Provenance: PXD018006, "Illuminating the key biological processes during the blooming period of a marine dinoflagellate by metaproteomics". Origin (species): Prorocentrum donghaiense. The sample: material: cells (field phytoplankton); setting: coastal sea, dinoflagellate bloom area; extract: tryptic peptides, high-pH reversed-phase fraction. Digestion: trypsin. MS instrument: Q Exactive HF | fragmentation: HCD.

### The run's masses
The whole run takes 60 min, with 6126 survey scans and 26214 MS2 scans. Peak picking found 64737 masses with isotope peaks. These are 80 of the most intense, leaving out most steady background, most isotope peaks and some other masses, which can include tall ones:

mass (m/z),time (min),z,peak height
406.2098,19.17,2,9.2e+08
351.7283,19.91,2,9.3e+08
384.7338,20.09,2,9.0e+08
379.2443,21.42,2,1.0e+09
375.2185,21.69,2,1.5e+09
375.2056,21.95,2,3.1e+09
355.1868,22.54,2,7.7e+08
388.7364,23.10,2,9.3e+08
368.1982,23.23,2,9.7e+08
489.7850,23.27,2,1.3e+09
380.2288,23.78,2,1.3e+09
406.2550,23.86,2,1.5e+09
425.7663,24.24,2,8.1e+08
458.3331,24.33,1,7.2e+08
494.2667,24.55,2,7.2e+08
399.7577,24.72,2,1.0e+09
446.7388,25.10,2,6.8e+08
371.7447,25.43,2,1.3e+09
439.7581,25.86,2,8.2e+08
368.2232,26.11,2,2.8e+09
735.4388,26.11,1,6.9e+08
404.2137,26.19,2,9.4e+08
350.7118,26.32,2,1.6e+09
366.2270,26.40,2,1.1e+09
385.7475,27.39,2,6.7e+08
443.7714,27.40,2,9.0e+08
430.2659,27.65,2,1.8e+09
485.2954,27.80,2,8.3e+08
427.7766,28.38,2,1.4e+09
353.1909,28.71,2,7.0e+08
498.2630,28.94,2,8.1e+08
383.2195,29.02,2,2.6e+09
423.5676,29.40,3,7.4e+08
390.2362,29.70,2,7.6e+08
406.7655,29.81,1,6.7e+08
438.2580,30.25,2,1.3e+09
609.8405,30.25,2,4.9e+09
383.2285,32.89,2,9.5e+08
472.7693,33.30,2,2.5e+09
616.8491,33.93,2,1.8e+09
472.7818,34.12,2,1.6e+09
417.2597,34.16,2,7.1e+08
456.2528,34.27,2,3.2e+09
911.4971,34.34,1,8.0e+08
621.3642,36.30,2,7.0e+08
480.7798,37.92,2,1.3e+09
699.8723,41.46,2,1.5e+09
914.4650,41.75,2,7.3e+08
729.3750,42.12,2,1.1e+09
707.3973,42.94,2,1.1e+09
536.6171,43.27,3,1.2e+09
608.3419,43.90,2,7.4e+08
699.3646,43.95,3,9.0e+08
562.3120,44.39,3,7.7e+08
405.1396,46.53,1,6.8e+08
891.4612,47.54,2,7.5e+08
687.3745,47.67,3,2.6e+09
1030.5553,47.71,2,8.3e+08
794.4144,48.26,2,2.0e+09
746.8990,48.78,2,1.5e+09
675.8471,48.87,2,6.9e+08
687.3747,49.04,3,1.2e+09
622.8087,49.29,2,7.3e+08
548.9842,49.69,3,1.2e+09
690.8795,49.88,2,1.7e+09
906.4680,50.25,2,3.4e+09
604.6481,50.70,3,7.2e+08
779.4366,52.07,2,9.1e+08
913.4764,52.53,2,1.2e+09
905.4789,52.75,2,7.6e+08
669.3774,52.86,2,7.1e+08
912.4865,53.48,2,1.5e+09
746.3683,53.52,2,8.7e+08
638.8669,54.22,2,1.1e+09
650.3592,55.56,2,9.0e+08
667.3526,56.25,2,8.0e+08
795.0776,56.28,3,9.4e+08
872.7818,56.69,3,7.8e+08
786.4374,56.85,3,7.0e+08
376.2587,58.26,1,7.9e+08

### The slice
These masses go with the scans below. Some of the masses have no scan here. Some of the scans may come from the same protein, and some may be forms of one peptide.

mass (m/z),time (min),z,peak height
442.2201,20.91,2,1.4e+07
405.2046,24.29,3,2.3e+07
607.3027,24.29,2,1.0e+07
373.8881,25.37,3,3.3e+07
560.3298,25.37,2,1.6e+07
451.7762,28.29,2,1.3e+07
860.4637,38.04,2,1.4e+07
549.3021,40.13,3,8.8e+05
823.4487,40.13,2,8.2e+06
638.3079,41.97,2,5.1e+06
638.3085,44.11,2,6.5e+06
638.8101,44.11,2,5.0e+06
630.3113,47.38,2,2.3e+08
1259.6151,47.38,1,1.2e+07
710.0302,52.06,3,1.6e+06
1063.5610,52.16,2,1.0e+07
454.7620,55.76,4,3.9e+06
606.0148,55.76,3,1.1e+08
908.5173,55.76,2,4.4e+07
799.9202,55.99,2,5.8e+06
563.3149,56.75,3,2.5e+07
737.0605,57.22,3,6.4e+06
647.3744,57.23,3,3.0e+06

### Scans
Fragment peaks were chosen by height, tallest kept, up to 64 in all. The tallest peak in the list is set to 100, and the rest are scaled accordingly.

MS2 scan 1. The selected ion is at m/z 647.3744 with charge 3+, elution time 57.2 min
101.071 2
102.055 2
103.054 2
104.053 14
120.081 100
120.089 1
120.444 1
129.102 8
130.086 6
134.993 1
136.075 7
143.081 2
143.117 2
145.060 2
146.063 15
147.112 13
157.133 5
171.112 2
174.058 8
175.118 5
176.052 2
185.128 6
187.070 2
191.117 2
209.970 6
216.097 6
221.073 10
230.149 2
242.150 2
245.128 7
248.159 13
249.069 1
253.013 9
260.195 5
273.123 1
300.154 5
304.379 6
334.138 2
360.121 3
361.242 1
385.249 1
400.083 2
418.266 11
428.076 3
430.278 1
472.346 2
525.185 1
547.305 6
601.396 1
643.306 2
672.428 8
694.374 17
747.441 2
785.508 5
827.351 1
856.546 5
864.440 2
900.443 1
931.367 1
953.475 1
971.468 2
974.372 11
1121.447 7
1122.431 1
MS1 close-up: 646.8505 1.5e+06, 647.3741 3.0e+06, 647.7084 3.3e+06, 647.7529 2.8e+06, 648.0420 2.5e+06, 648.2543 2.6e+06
Top candidate: SGALGEQLGSALALAEVLLK [0.99]
From: ABC transporter domain-containing protein (PCOR1329_LOCUS52773, A0ABN9UY35, Prorocentrum cordatum)
Peak labels: 101.071 -> immonium Q, 102.055 -> immonium E, 129.102 -> y1-H2O, 130.086 -> y1-NH3, 145.060 -> b2, 147.112 -> y1, 216.097 -> b3, 260.195 -> y2, 472.346 -> y4, 601.396 -> y5, 643.306 -> b7, 672.428 -> y6, 785.508 -> y7, 856.546 -> y8, 900.443 -> b10, 953.475 -> b11-H2O, 971.468 -> b11

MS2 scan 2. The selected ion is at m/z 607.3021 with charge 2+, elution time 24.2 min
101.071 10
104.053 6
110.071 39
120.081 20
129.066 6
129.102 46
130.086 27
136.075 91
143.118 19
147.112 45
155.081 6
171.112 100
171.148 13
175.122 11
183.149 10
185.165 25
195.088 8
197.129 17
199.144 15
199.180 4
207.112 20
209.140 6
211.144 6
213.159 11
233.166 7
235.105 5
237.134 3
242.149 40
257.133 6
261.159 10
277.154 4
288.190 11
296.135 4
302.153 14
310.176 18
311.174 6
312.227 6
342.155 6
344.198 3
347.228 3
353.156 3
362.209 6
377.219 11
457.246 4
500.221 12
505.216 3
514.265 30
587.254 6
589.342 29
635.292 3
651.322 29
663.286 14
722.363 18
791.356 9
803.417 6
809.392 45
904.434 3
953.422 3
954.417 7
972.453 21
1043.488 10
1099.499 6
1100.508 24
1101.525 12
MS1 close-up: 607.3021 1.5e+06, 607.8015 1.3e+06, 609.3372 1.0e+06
Top candidate: LGAYSAHGFYK [0.99]
From: Uncharacterized protein (PCOR1329_LOCUS66673, A0ABN9WET5, Prorocentrum cordatum)
Peak labels: 101.071 -> internal GA-CO, 110.071 -> immonium H, 120.081 -> immonium F, 129.066 -> internal GA, 129.102 -> y1-H2O, 130.086 -> y1-NH3, 136.075 -> immonium Y, 143.118 -> a2, 147.112 -> y1, 171.112 -> b2, 195.088 -> internal HG, 207.112 -> internal AY-CO, 235.105 -> internal AY, 242.149 -> b3, 296.135 -> internal SAH, 310.176 -> y2, 342.155 -> internal HGF, 353.156 -> internal SAHG, 457.246 -> y3, 505.216 -> internal HGFY, 514.265 -> y4, 651.322 -> y5, 722.363 -> y6, 809.392 -> y7, 904.434 -> b9, 972.453 -> y8, 1043.488 -> y9, 1100.508 -> y10

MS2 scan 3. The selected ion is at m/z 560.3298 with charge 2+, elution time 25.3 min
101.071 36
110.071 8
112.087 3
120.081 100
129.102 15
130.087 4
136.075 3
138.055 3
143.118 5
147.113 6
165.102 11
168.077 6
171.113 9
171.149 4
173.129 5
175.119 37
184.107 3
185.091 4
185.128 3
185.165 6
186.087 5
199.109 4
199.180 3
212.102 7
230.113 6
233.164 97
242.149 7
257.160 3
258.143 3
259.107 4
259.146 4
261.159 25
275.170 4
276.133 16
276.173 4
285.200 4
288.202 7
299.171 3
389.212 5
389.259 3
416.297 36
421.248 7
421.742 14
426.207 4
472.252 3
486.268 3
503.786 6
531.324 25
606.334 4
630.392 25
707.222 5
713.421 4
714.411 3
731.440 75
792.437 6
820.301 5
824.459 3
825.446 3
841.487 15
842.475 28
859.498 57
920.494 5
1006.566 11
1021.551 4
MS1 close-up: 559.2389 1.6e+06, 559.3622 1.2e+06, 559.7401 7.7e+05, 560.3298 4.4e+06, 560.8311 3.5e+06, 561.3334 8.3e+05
Top candidate: LFQTVDKIR [0.99]
From: Uncharacterized protein (PCOR1329_LOCUS53343, A0ABN9V2C1, Prorocentrum cordatum)
Peak labels: 101.071 -> immonium Q, 112.087 -> immonium R-NH3, 120.081 -> immonium F, 175.119 -> y1, 212.102 -> internal QT-H2O, 230.113 -> internal QT, 233.164 -> a2, 257.160 -> y4-H2O++, 261.159 -> b2, 276.133 -> internal FQ, 288.202 -> y2, 416.297 -> y3, 421.248 -> y7-H2O++, 421.742 -> y7-NH3++, 472.252 -> b4-H2O, 503.786 -> y8++, 531.324 -> y4, 630.392 -> y5, 714.411 -> y6-NH3, 731.440 -> y6, 841.487 -> y7-H2O, 842.475 -> y7-NH3, 859.498 -> y7, 1006.566 -> y8

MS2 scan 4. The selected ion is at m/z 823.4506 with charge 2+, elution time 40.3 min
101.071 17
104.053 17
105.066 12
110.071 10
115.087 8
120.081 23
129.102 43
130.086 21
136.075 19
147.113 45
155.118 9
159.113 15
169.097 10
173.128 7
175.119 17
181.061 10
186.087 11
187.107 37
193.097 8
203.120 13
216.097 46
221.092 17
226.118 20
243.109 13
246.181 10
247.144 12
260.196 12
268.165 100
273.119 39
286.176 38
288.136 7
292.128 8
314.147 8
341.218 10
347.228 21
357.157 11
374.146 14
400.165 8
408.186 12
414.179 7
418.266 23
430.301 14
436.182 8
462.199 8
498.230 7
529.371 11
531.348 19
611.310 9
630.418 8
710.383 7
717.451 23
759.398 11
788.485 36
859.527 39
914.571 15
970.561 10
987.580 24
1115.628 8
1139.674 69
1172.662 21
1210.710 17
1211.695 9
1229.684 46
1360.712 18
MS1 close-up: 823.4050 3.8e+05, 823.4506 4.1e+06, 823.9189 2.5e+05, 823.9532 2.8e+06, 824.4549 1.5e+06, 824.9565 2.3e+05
Top candidate: SQGYAPQSGQIVGLLK [0.99]
From: Uncharacterized protein (PCOR1329_LOCUS66433, A0ABN9WDR3, Prorocentrum cordatum)
Peak labels: 101.071 -> immonium Q, 129.102 -> y1-H2O, 130.086 -> y1-NH3, 136.075 -> immonium Y, 147.113 -> y1, 216.097 -> b2, 260.196 -> y2, 273.119 -> b3, 292.128 -> internal GYA, 341.218 -> internal QIV, 408.186 -> a4, 430.301 -> y4, 436.182 -> b4, 498.230 -> internal PQSGQ, 529.371 -> y5, 611.310 -> internal PQSGQI, 914.571 -> y9, 1139.674 -> y11, 1210.710 -> y12

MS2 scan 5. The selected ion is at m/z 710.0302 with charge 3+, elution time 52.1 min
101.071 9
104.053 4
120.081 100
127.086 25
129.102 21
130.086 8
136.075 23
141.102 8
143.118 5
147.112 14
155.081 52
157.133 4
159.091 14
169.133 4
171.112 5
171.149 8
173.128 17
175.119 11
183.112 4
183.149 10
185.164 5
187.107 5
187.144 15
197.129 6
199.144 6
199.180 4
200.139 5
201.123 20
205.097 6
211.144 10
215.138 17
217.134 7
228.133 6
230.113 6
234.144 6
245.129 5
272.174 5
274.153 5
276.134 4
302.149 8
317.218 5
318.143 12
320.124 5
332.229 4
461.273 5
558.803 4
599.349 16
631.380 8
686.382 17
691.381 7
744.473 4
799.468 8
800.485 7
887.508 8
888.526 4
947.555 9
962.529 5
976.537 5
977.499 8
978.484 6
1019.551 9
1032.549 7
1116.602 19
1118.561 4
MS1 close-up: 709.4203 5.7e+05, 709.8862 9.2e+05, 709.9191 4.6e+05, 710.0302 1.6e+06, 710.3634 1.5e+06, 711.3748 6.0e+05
Top candidate: SIFRPDFN[Deamidated]FEELGIGGLSK isolated at M+1 [0.75]; or anything else [0.25]
From: Vesicle-fusing ATPase (PCOR1329_LOCUS10397, A0ABN9QDN9, Prorocentrum cordatum), if the peptide is right
Peak labels: 120.081 -> immonium F, 129.102 -> y1-H2O, 130.086 -> y1-NH3, 147.112 -> y1, 173.128 -> a2, 183.112 -> b2-H2O, 201.123 -> b2, 228.133 -> internal GIG, 234.144 -> y2, 461.273 -> y5, 631.380 -> y7, 744.473 -> y8, 978.484 -> b8

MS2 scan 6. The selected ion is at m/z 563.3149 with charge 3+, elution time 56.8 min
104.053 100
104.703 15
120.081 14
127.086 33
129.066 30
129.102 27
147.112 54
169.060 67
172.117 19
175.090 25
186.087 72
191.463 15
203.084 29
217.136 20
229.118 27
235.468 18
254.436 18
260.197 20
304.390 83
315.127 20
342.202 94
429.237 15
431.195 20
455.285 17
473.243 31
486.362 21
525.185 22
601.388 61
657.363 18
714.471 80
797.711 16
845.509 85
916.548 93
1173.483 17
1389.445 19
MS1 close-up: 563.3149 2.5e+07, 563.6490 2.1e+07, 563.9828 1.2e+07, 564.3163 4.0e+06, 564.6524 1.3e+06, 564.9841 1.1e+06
Top candidate: GQESTGVIAMIDLLIK [0.99]
From: Uncharacterized protein (PCOR1329_LOCUS66433, A0ABN9WDR3, Prorocentrum cordatum)
Peak labels: 104.053 -> immonium M, 129.102 -> y1-H2O, 147.112 -> y1, 169.060 -> b2-NH3, 175.090 -> internal AM-CO, 186.087 -> b2, 203.084 -> internal AM, 229.118 -> internal ID, 260.197 -> y2, 315.127 -> b3, 342.202 -> internal IDL, 431.195 -> internal AMID, 455.285 -> internal IDLL, 473.243 -> internal MIDL, 486.362 -> y4, 601.388 -> y5, 714.471 -> y6, 845.509 -> y7, 916.548 -> y8

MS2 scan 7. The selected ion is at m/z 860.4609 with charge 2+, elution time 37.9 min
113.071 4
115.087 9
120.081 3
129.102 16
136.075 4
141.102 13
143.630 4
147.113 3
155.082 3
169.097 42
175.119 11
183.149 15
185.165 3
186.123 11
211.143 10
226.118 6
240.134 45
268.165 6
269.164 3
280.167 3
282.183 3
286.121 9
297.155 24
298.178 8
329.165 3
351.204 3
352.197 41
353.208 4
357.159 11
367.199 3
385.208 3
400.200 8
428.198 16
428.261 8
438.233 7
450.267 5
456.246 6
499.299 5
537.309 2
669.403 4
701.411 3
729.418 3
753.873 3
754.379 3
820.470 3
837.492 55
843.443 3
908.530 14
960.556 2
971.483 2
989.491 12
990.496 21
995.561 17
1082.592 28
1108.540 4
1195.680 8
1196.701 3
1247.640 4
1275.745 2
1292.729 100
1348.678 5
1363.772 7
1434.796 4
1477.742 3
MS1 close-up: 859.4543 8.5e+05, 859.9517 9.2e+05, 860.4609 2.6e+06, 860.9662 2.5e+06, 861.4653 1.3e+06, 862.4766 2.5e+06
Top candidate: GMPAAPLSSAPAGLAGPVR [0.99]
From: Sm protein B (PCOR1329_LOCUS29475, A0ABN9SFZ9, Prorocentrum cordatum)
Peak labels: 141.102 -> internal PA-CO, 155.082 -> internal GP, 169.097 -> internal PA, 175.119 -> y1, 183.149 -> internal PL-CO, 211.143 -> internal PL, 226.118 -> internal PAG, 240.134 -> internal PAA, 280.167 -> internal PLS-H2O, 282.183 -> internal APL, 286.121 -> b3, 297.155 -> internal APAG, 298.178 -> internal PLS, 329.165 -> a4, 357.159 -> b4, 385.208 -> internal PLSS, 400.200 -> a5, 428.198 -> b5, 428.261 -> y4, 450.267 -> internal PAAPL, 456.246 -> internal PLSSA, 499.299 -> y5, 669.403 -> y7, 820.470 -> y9-NH3, 837.492 -> y9, 908.530 -> y10, 995.561 -> y11, 1082.592 -> y12, 1108.540 -> b13, 1195.680 -> y13, 1292.729 -> y14, 1363.772 -> y15, 1434.796 -> y16

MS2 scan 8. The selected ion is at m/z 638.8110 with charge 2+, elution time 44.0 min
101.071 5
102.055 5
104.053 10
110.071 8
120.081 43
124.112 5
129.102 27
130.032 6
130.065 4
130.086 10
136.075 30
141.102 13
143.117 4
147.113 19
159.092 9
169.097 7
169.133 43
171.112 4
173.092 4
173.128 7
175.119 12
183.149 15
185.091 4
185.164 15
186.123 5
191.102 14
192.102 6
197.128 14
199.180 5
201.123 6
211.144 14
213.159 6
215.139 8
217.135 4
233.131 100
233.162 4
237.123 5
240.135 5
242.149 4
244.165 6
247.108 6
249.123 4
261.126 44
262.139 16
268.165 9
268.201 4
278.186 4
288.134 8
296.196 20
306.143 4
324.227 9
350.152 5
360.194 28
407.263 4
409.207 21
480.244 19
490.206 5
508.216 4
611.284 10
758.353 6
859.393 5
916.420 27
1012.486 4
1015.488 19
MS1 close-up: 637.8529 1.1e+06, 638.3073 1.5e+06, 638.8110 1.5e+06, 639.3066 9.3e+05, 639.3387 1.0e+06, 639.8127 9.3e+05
Top candidate: M[Oxidation]LVGTFMAFDK isolated at M+1 [0.99]
From: Sm protein B (PCOR1329_LOCUS29475, A0ABN9SFZ9, Prorocentrum cordatum)
Peak labels: 104.053 -> immonium M, 120.081 -> immonium F, 129.102 -> y1-H2O, 130.086 -> y1-NH3, 147.113 -> y1, 185.164 -> internal LV-CO, 197.128 -> b2-CH4SO, 213.159 -> internal LV, 233.131 -> a2, 249.123 -> internal TF, 261.126 -> b2, 262.139 -> y2, 296.196 -> b3-CH4SO, 306.143 -> y5++, 350.152 -> internal FMA, 360.194 -> b3, 409.207 -> y3, 480.244 -> y4, 611.284 -> y5, 758.353 -> y6, 859.393 -> y7, 916.420 -> y8, 1015.488 -> y9

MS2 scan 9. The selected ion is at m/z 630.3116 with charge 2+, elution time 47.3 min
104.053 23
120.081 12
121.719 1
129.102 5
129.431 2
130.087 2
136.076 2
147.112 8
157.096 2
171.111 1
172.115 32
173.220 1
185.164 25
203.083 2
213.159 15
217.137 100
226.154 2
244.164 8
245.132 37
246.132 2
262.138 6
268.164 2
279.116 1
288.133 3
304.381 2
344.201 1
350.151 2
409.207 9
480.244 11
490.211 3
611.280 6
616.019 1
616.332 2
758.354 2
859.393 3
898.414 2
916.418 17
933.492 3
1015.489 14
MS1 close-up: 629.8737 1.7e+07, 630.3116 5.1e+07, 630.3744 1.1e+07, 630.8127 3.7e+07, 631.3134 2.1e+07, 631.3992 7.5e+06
Top candidate: MLVGTFMAFDK [0.99]
From: Sm protein B (PCOR1329_LOCUS29475, A0ABN9SFZ9, Prorocentrum cordatum)
Peak labels: 104.053 -> immonium M, 120.081 -> immonium F, 129.102 -> y1-H2O, 130.087 -> y1-NH3, 147.112 -> y1, 157.096 -> internal VG, 185.164 -> internal LV-CO, 203.083 -> internal MA, 213.159 -> internal LV, 217.137 -> a2, 245.132 -> b2, 246.132 -> b2 M+1, 262.138 -> y2, 279.116 -> internal FM, 344.201 -> b3, 350.151 -> internal FMA, 409.207 -> y3, 480.244 -> y4, 611.280 -> y5, 758.354 -> y6, 859.393 -> y7, 898.414 -> y8-H2O, 916.418 -> y8, 1015.489 -> y9

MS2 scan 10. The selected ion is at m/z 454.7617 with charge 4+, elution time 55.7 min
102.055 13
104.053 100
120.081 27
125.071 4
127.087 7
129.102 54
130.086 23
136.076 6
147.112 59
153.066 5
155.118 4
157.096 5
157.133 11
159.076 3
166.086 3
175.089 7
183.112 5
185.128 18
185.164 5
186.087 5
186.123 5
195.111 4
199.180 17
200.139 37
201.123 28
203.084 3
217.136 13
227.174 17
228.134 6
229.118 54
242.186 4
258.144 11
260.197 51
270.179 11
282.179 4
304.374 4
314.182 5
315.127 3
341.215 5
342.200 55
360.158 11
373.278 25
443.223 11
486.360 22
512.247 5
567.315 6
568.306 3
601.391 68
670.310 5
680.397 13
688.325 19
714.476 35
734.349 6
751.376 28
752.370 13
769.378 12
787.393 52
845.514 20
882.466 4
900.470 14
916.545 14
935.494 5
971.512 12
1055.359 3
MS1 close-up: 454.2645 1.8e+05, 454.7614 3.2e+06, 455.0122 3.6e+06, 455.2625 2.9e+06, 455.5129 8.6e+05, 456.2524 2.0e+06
Compared with scan 6, the neutral mass is about 128.09 Da heavier. Recurring here: scan 6's y1, y2, y4, y5, y6, y7 and y8. Shifted by that mass: that scan's b2 to 314.182 (b3 here), b3 to 443.223 (b4 here).
Top candidate: KGQESTGVIAMIDLLIK [0.99]
From: Uncharacterized protein (PCOR1329_LOCUS66433, A0ABN9WDR3, Prorocentrum cordatum)
Peak labels: 102.055 -> immonium E, 104.053 -> immonium M, 129.102 -> y1-H2O, 130.086 -> y1-NH3, 147.112 -> y1, 157.096 -> internal GV, 157.133 -> internal IA-CO, 159.076 -> internal TG, 175.089 -> internal AM-CO, 185.128 -> internal IA, 186.087 -> internal GQ, 186.123 -> b2, 199.180 -> internal LL-CO, 201.123 -> internal ID-CO, 203.084 -> internal AM, 227.174 -> internal LL, 229.118 -> internal ID, 242.186 -> y2-H2O, 258.144 -> internal TGV, 260.197 -> y2, 270.179 -> internal GVI, 314.182 -> b3, 315.127 -> internal GQE, 341.215 -> internal GVIA, 342.200 -> internal IDL, 360.158 -> internal MID, 373.278 -> y3, 443.223 -> b4, 486.360 -> y4, 512.247 -> b5-H2O, 601.391 -> y5, 670.310 -> b7-H2O, 688.325 -> b7, 714.476 -> y6, 769.378 -> b8-H2O, 787.393 -> b8, 845.514 -> y7, 882.466 -> b9-H2O, 900.470 -> b9, 916.545 -> y8, 971.512 -> b10

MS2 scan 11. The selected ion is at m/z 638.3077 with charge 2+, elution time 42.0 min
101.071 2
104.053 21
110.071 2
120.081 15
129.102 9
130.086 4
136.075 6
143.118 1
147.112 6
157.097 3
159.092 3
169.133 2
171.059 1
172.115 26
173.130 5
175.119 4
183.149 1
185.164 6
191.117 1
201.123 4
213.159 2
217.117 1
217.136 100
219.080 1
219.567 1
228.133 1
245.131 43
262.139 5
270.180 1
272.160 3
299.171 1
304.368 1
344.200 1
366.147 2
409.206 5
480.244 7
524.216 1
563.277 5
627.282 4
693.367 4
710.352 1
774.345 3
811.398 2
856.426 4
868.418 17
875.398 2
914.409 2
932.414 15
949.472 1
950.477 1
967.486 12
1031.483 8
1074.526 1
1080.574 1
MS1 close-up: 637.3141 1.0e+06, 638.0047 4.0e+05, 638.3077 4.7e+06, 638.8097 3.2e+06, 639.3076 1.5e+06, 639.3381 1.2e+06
Compared with scan 9, the neutral mass is about 15.99 Da heavier. Shared peaks include that scan's b2, b3, y1, y2, y3 and y4. Shifted by that mass: that scan's y5 to 627.282, y6 to 774.345, y7 to 875.398, y8 to 932.414, y9 to 1031.483.
Top candidate: MLVGTFM[Oxidation]AFDK [0.99]
From: Sm protein B (PCOR1329_LOCUS29475, A0ABN9SFZ9, Prorocentrum cordatum)
Peak labels: 104.053 -> immonium M, 120.081 -> immonium F, 129.102 -> y1-H2O, 130.086 -> y1-NH3, 147.112 -> y1, 157.097 -> internal VG, 185.164 -> internal LV-CO, 213.159 -> internal LV, 217.136 -> a2, 219.080 -> internal M[Oxidation]A, 245.131 -> b2, 262.139 -> y2, 270.180 -> internal LVG, 344.200 -> b3, 366.147 -> internal FM[Oxidation]A, 409.206 -> y3, 480.244 -> y4, 563.277 -> y5-CH4SO, 627.282 -> y5, 710.352 -> y6-CH4SO, 774.345 -> y6, 811.398 -> y7-CH4SO, 868.418 -> y8-CH4SO, 875.398 -> y7, 914.409 -> y8-H2O, 932.414 -> y8, 950.477 -> b9-CH4SO, 967.486 -> y9-CH4SO, 1031.483 -> y9, 1080.574 -> y10-CH4SO

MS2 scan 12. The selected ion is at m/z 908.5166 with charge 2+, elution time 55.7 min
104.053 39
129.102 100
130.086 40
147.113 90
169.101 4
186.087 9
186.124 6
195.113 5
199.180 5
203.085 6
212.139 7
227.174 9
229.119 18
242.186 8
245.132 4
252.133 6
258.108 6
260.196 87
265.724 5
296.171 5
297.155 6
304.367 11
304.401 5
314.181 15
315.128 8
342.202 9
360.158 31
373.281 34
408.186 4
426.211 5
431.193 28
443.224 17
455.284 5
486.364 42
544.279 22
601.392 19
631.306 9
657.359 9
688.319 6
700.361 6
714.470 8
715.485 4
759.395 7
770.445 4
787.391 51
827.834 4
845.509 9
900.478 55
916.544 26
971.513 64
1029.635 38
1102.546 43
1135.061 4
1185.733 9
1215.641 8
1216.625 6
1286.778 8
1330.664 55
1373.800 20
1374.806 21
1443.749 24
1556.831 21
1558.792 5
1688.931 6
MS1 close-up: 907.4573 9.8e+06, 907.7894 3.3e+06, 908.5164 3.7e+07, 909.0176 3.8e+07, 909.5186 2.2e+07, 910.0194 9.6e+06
Same neutral mass as scan 10, at another charge and at about the same time. Recurring here: that scan's y1, y2, y3, y4, y5, y6, y7 and y8.
Top candidate: KGQESTGVIAMIDLLIK [0.99]
From: Uncharacterized protein (PCOR1329_LOCUS66433, A0ABN9WDR3, Prorocentrum cordatum)
Peak labels: 104.053 -> immonium M, 129.102 -> y1-H2O, 130.086 -> y1-NH3, 147.113 -> y1, 186.087 -> internal GQ, 186.124 -> b2, 199.180 -> internal LL-CO, 203.085 -> internal AM, 227.174 -> internal LL, 229.119 -> internal ID, 242.186 -> y2-H2O, 245.132 -> internal MI, 258.108 -> internal QE, 260.196 -> y2, 296.171 -> b3-H2O, 297.155 -> b3-NH3, 314.181 -> b3, 315.128 -> internal GQE, 342.202 -> internal IDL, 360.158 -> internal MID, 373.281 -> y3, 431.193 -> internal AMID, 443.224 -> b4, 455.284 -> internal IDLL, 486.364 -> y4, 601.392 -> y5, 631.306 -> b6, 688.319 -> b7, 714.470 -> y6, 759.395 -> a8, 787.391 -> b8, 845.509 -> y7, 900.478 -> b9, 916.544 -> y8, 971.513 -> b10, 1029.635 -> y9, 1102.546 -> b11, 1185.733 -> y11, 1215.641 -> b12, 1286.778 -> y12, 1330.664 -> b13, 1373.800 -> y13, 1374.806 -> y13 M+1, 1443.749 -> b14, 1556.831 -> b15

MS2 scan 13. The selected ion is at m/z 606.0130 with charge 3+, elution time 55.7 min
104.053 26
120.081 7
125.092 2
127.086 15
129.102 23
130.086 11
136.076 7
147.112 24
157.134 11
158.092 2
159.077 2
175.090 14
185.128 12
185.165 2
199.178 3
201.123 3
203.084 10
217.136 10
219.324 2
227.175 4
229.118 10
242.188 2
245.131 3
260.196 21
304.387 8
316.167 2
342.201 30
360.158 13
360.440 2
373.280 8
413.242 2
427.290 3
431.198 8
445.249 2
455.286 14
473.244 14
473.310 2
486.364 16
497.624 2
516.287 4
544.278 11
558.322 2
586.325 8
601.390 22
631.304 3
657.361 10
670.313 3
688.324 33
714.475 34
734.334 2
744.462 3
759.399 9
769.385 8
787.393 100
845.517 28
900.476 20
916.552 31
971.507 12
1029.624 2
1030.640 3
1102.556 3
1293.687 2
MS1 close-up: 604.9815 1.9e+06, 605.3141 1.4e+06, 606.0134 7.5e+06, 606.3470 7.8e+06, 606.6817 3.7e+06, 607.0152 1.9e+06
The same neutral mass as scan 10, at another charge and at about the same time. The peaks in common include that scan's y1, y2, y3, y4, y5, y6, y7 and y8.
Top candidate: KGQESTGVIAMIDLLIK [0.99]
From: Uncharacterized protein (PCOR1329_LOCUS66433, A0ABN9WDR3, Prorocentrum cordatum)
Peak labels: 104.053 -> immonium M, 129.102 -> y1-H2O, 130.086 -> y1-NH3, 147.112 -> y1, 157.134 -> internal IA-CO, 159.077 -> internal TG, 175.090 -> internal AM-CO, 185.128 -> internal IA, 199.178 -> internal LL-CO, 201.123 -> internal ID-CO, 203.084 -> internal AM, 217.136 -> internal MI-CO, 227.175 -> internal LL, 229.118 -> internal ID, 242.188 -> y2-H2O, 245.131 -> internal MI, 260.196 -> y2, 316.167 -> internal IAM, 342.201 -> internal IDL, 360.158 -> internal MID, 373.280 -> y3, 431.198 -> internal AMID, 455.286 -> internal IDLL, 473.244 -> internal MIDL, 486.364 -> y4, 601.390 -> y5, 631.304 -> b6, 670.313 -> b7-H2O, 688.324 -> b7, 714.475 -> y6, 759.399 -> a8, 769.385 -> b8-H2O, 787.393 -> b8, 845.517 -> y7, 900.476 -> b9, 916.552 -> y8, 971.507 -> b10, 1102.556 -> b11

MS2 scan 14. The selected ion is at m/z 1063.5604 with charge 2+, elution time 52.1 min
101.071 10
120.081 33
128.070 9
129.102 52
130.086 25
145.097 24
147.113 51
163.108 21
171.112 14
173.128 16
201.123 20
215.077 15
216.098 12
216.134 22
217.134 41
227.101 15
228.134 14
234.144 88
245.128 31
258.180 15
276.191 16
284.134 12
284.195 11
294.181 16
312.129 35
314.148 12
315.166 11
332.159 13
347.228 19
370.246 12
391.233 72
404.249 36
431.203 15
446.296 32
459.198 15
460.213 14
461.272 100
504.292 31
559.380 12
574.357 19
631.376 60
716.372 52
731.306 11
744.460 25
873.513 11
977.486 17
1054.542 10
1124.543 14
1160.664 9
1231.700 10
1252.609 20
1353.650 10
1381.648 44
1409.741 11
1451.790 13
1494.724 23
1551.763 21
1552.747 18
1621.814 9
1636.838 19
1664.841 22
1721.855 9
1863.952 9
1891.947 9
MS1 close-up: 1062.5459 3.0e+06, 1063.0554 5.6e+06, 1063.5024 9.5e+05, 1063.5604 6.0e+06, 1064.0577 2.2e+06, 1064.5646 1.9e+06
Top candidate: SIFRPDFNFEELGIGGLSK [0.90]
From: Vesicle-fusing ATPase (PCOR1329_LOCUS10397, A0ABN9QDN9, Prorocentrum cordatum)
Peak labels: 120.081 -> immonium F, 129.102 -> y1-H2O, 130.086 -> y1-NH3, 147.113 -> y1, 171.112 -> internal LG, 173.128 -> a2, 201.123 -> b2, 216.134 -> y2-H2O, 228.134 -> internal GIG, 234.144 -> y2, 284.195 -> internal LGI, 315.166 -> internal GGLS, 347.228 -> y3, 404.249 -> y4, 461.272 -> y5, 504.292 -> b4, 574.357 -> y6, 631.376 -> y7, 716.372 -> b6, 744.460 -> y8, 977.486 -> b8, 1054.542 -> p-H2O++, 1124.543 -> b9, 1552.747 -> b13

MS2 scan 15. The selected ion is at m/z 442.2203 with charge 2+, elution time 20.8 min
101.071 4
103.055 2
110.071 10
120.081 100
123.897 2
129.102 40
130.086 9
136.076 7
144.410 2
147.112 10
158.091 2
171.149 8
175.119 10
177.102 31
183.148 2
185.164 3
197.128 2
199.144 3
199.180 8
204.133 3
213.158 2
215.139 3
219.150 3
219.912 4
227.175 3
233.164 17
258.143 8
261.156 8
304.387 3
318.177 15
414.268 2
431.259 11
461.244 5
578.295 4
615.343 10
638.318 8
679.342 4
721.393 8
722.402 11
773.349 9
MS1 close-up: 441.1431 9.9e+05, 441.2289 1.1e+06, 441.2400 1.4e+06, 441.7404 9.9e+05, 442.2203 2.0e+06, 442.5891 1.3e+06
Top candidate: GFTM[Oxidation]IGGGK [0.98]
From: Uncharacterized protein (PCOR1329_LOCUS66673, A0ABN9WET5, Prorocentrum cordatum)
Peak labels: 120.081 -> immonium F, 129.102 -> y1-H2O, 130.086 -> y1-NH3, 147.112 -> y1, 177.102 -> a2, 204.133 -> y2, 261.156 -> y3, 318.177 -> y4, 431.259 -> y5, 578.295 -> y6, 615.343 -> y7-CH4SO, 679.342 -> y7

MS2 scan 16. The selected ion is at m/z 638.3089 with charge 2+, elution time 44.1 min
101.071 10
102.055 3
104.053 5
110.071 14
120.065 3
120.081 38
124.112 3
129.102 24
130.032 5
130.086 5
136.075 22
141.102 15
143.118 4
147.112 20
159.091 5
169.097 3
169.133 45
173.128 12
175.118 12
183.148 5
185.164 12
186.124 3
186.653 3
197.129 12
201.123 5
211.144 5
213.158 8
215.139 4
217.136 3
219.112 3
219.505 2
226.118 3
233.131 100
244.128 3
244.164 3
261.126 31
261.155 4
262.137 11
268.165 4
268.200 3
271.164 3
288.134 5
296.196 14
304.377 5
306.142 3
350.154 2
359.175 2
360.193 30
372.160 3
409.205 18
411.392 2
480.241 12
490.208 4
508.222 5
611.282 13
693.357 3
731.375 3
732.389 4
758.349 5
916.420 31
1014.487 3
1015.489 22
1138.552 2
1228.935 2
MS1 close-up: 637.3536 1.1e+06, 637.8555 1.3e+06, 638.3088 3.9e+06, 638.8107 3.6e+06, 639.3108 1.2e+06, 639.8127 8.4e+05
Same precursor as scan 11, but 2 min later. A modification may sit on another residue here, which would move the fragments between the two sites. The peaks in common include scan 11's y1, y2, y3 and y4.
Top candidate: M[Oxidation]LVGTFMAFDK [0.99]
From: Sm protein B (PCOR1329_LOCUS29475, A0ABN9SFZ9, Prorocentrum cordatum)
Peak labels: 104.053 -> immonium M, 120.081 -> immonium F, 129.102 -> y1-H2O, 130.086 -> y1-NH3, 147.112 -> y1, 185.164 -> internal LV-CO, 197.129 -> b2-CH4SO, 213.158 -> internal LV, 219.112 -> internal AF, 233.131 -> a2, 244.128 -> y2-H2O, 261.126 -> b2, 262.137 -> y2, 296.196 -> b3-CH4SO, 306.142 -> y5++, 350.154 -> internal FMA, 360.193 -> b3, 409.205 -> y3, 480.241 -> y4, 611.282 -> y5, 758.349 -> y6, 916.420 -> y8, 1014.487 -> b9, 1015.489 -> y9

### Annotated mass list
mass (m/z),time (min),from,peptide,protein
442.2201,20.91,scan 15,GFTM[Oxidation]IGGGK,Uncharacterized protein (A0ABN9WET5)
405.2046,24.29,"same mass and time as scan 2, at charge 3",LGAYSAHGFYK,Uncharacterized protein (A0ABN9WET5)
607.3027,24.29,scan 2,LGAYSAHGFYK,Uncharacterized protein (A0ABN9WET5)
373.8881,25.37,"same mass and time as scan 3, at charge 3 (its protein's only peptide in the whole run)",LFQTVDKIR,Uncharacterized protein (A0ABN9V2C1) (rests on one peptide)
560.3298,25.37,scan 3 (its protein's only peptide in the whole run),LFQTVDKIR,Uncharacterized protein (A0ABN9V2C1) (rests on one peptide)
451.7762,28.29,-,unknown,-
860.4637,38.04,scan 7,GMPAAPLSSAPAGLAGPVR,Sm protein B (A0ABN9SFZ9)
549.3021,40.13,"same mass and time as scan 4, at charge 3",SQGYAPQSGQIVGLLK,Uncharacterized protein (A0ABN9WDR3)
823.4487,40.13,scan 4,SQGYAPQSGQIVGLLK,Uncharacterized protein (A0ABN9WDR3)
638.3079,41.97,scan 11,MLVGTFM[Oxidation]AFDK,Sm protein B (A0ABN9SFZ9)
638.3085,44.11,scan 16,M[Oxidation]LVGTFMAFDK,Sm protein B (A0ABN9SFZ9)
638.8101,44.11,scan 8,M[Oxidation]LVGTFMAFDK isolated at M+1,Sm protein B (A0ABN9SFZ9)
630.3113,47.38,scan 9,MLVGTFMAFDK,Sm protein B (A0ABN9SFZ9)
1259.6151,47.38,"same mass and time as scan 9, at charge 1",MLVGTFMAFDK,Sm protein B (A0ABN9SFZ9)
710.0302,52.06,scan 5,SIFRPDFN[Deamidated]FEELGIGGLSK isolated at M+1 (uncertain),"Vesicle-fusing ATPase (A0ABN9QDN9), if the peptide is right"
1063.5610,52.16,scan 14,SIFRPDFNFEELGIGGLSK,Vesicle-fusing ATPase (A0ABN9QDN9)
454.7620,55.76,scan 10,KGQESTGVIAMIDLLIK,Uncharacterized protein (A0ABN9WDR3)
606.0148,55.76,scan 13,KGQESTGVIAMIDLLIK,Uncharacterized protein (A0ABN9WDR3)
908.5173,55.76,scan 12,KGQESTGVIAMIDLLIK,Uncharacterized protein (A0ABN9WDR3)
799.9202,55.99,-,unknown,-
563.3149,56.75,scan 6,GQESTGVIAMIDLLIK,Uncharacterized protein (A0ABN9WDR3)
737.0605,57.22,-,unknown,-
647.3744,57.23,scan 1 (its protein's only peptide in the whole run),SGALGEQLGSALALAEVLLK,ABC transporter domain-containing protein (A0ABN9UY35) (rests on one peptide)

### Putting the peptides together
- Scans 2 and 15: 2 peptides of Uncharacterized protein (PCOR1329_LOCUS66673, A0ABN9WET5, Prorocentrum cordatum). These scans cover residues 185-195 and 251-259 of its 276 residues.
- Scans 4, 6, 10, 12 and 13: 3 peptides of Uncharacterized protein (PCOR1329_LOCUS66433, A0ABN9WDR3, Prorocentrum cordatum). These scans cover residues 197-212 and 600-616 of its 744 residues.
- Scans 7, 8, 9, 11 and 16: 2 peptides of Sm protein B (PCOR1329_LOCUS29475, A0ABN9SFZ9, Prorocentrum cordatum). These scans cover residues 25-35 and 107-125 of its 165 residues.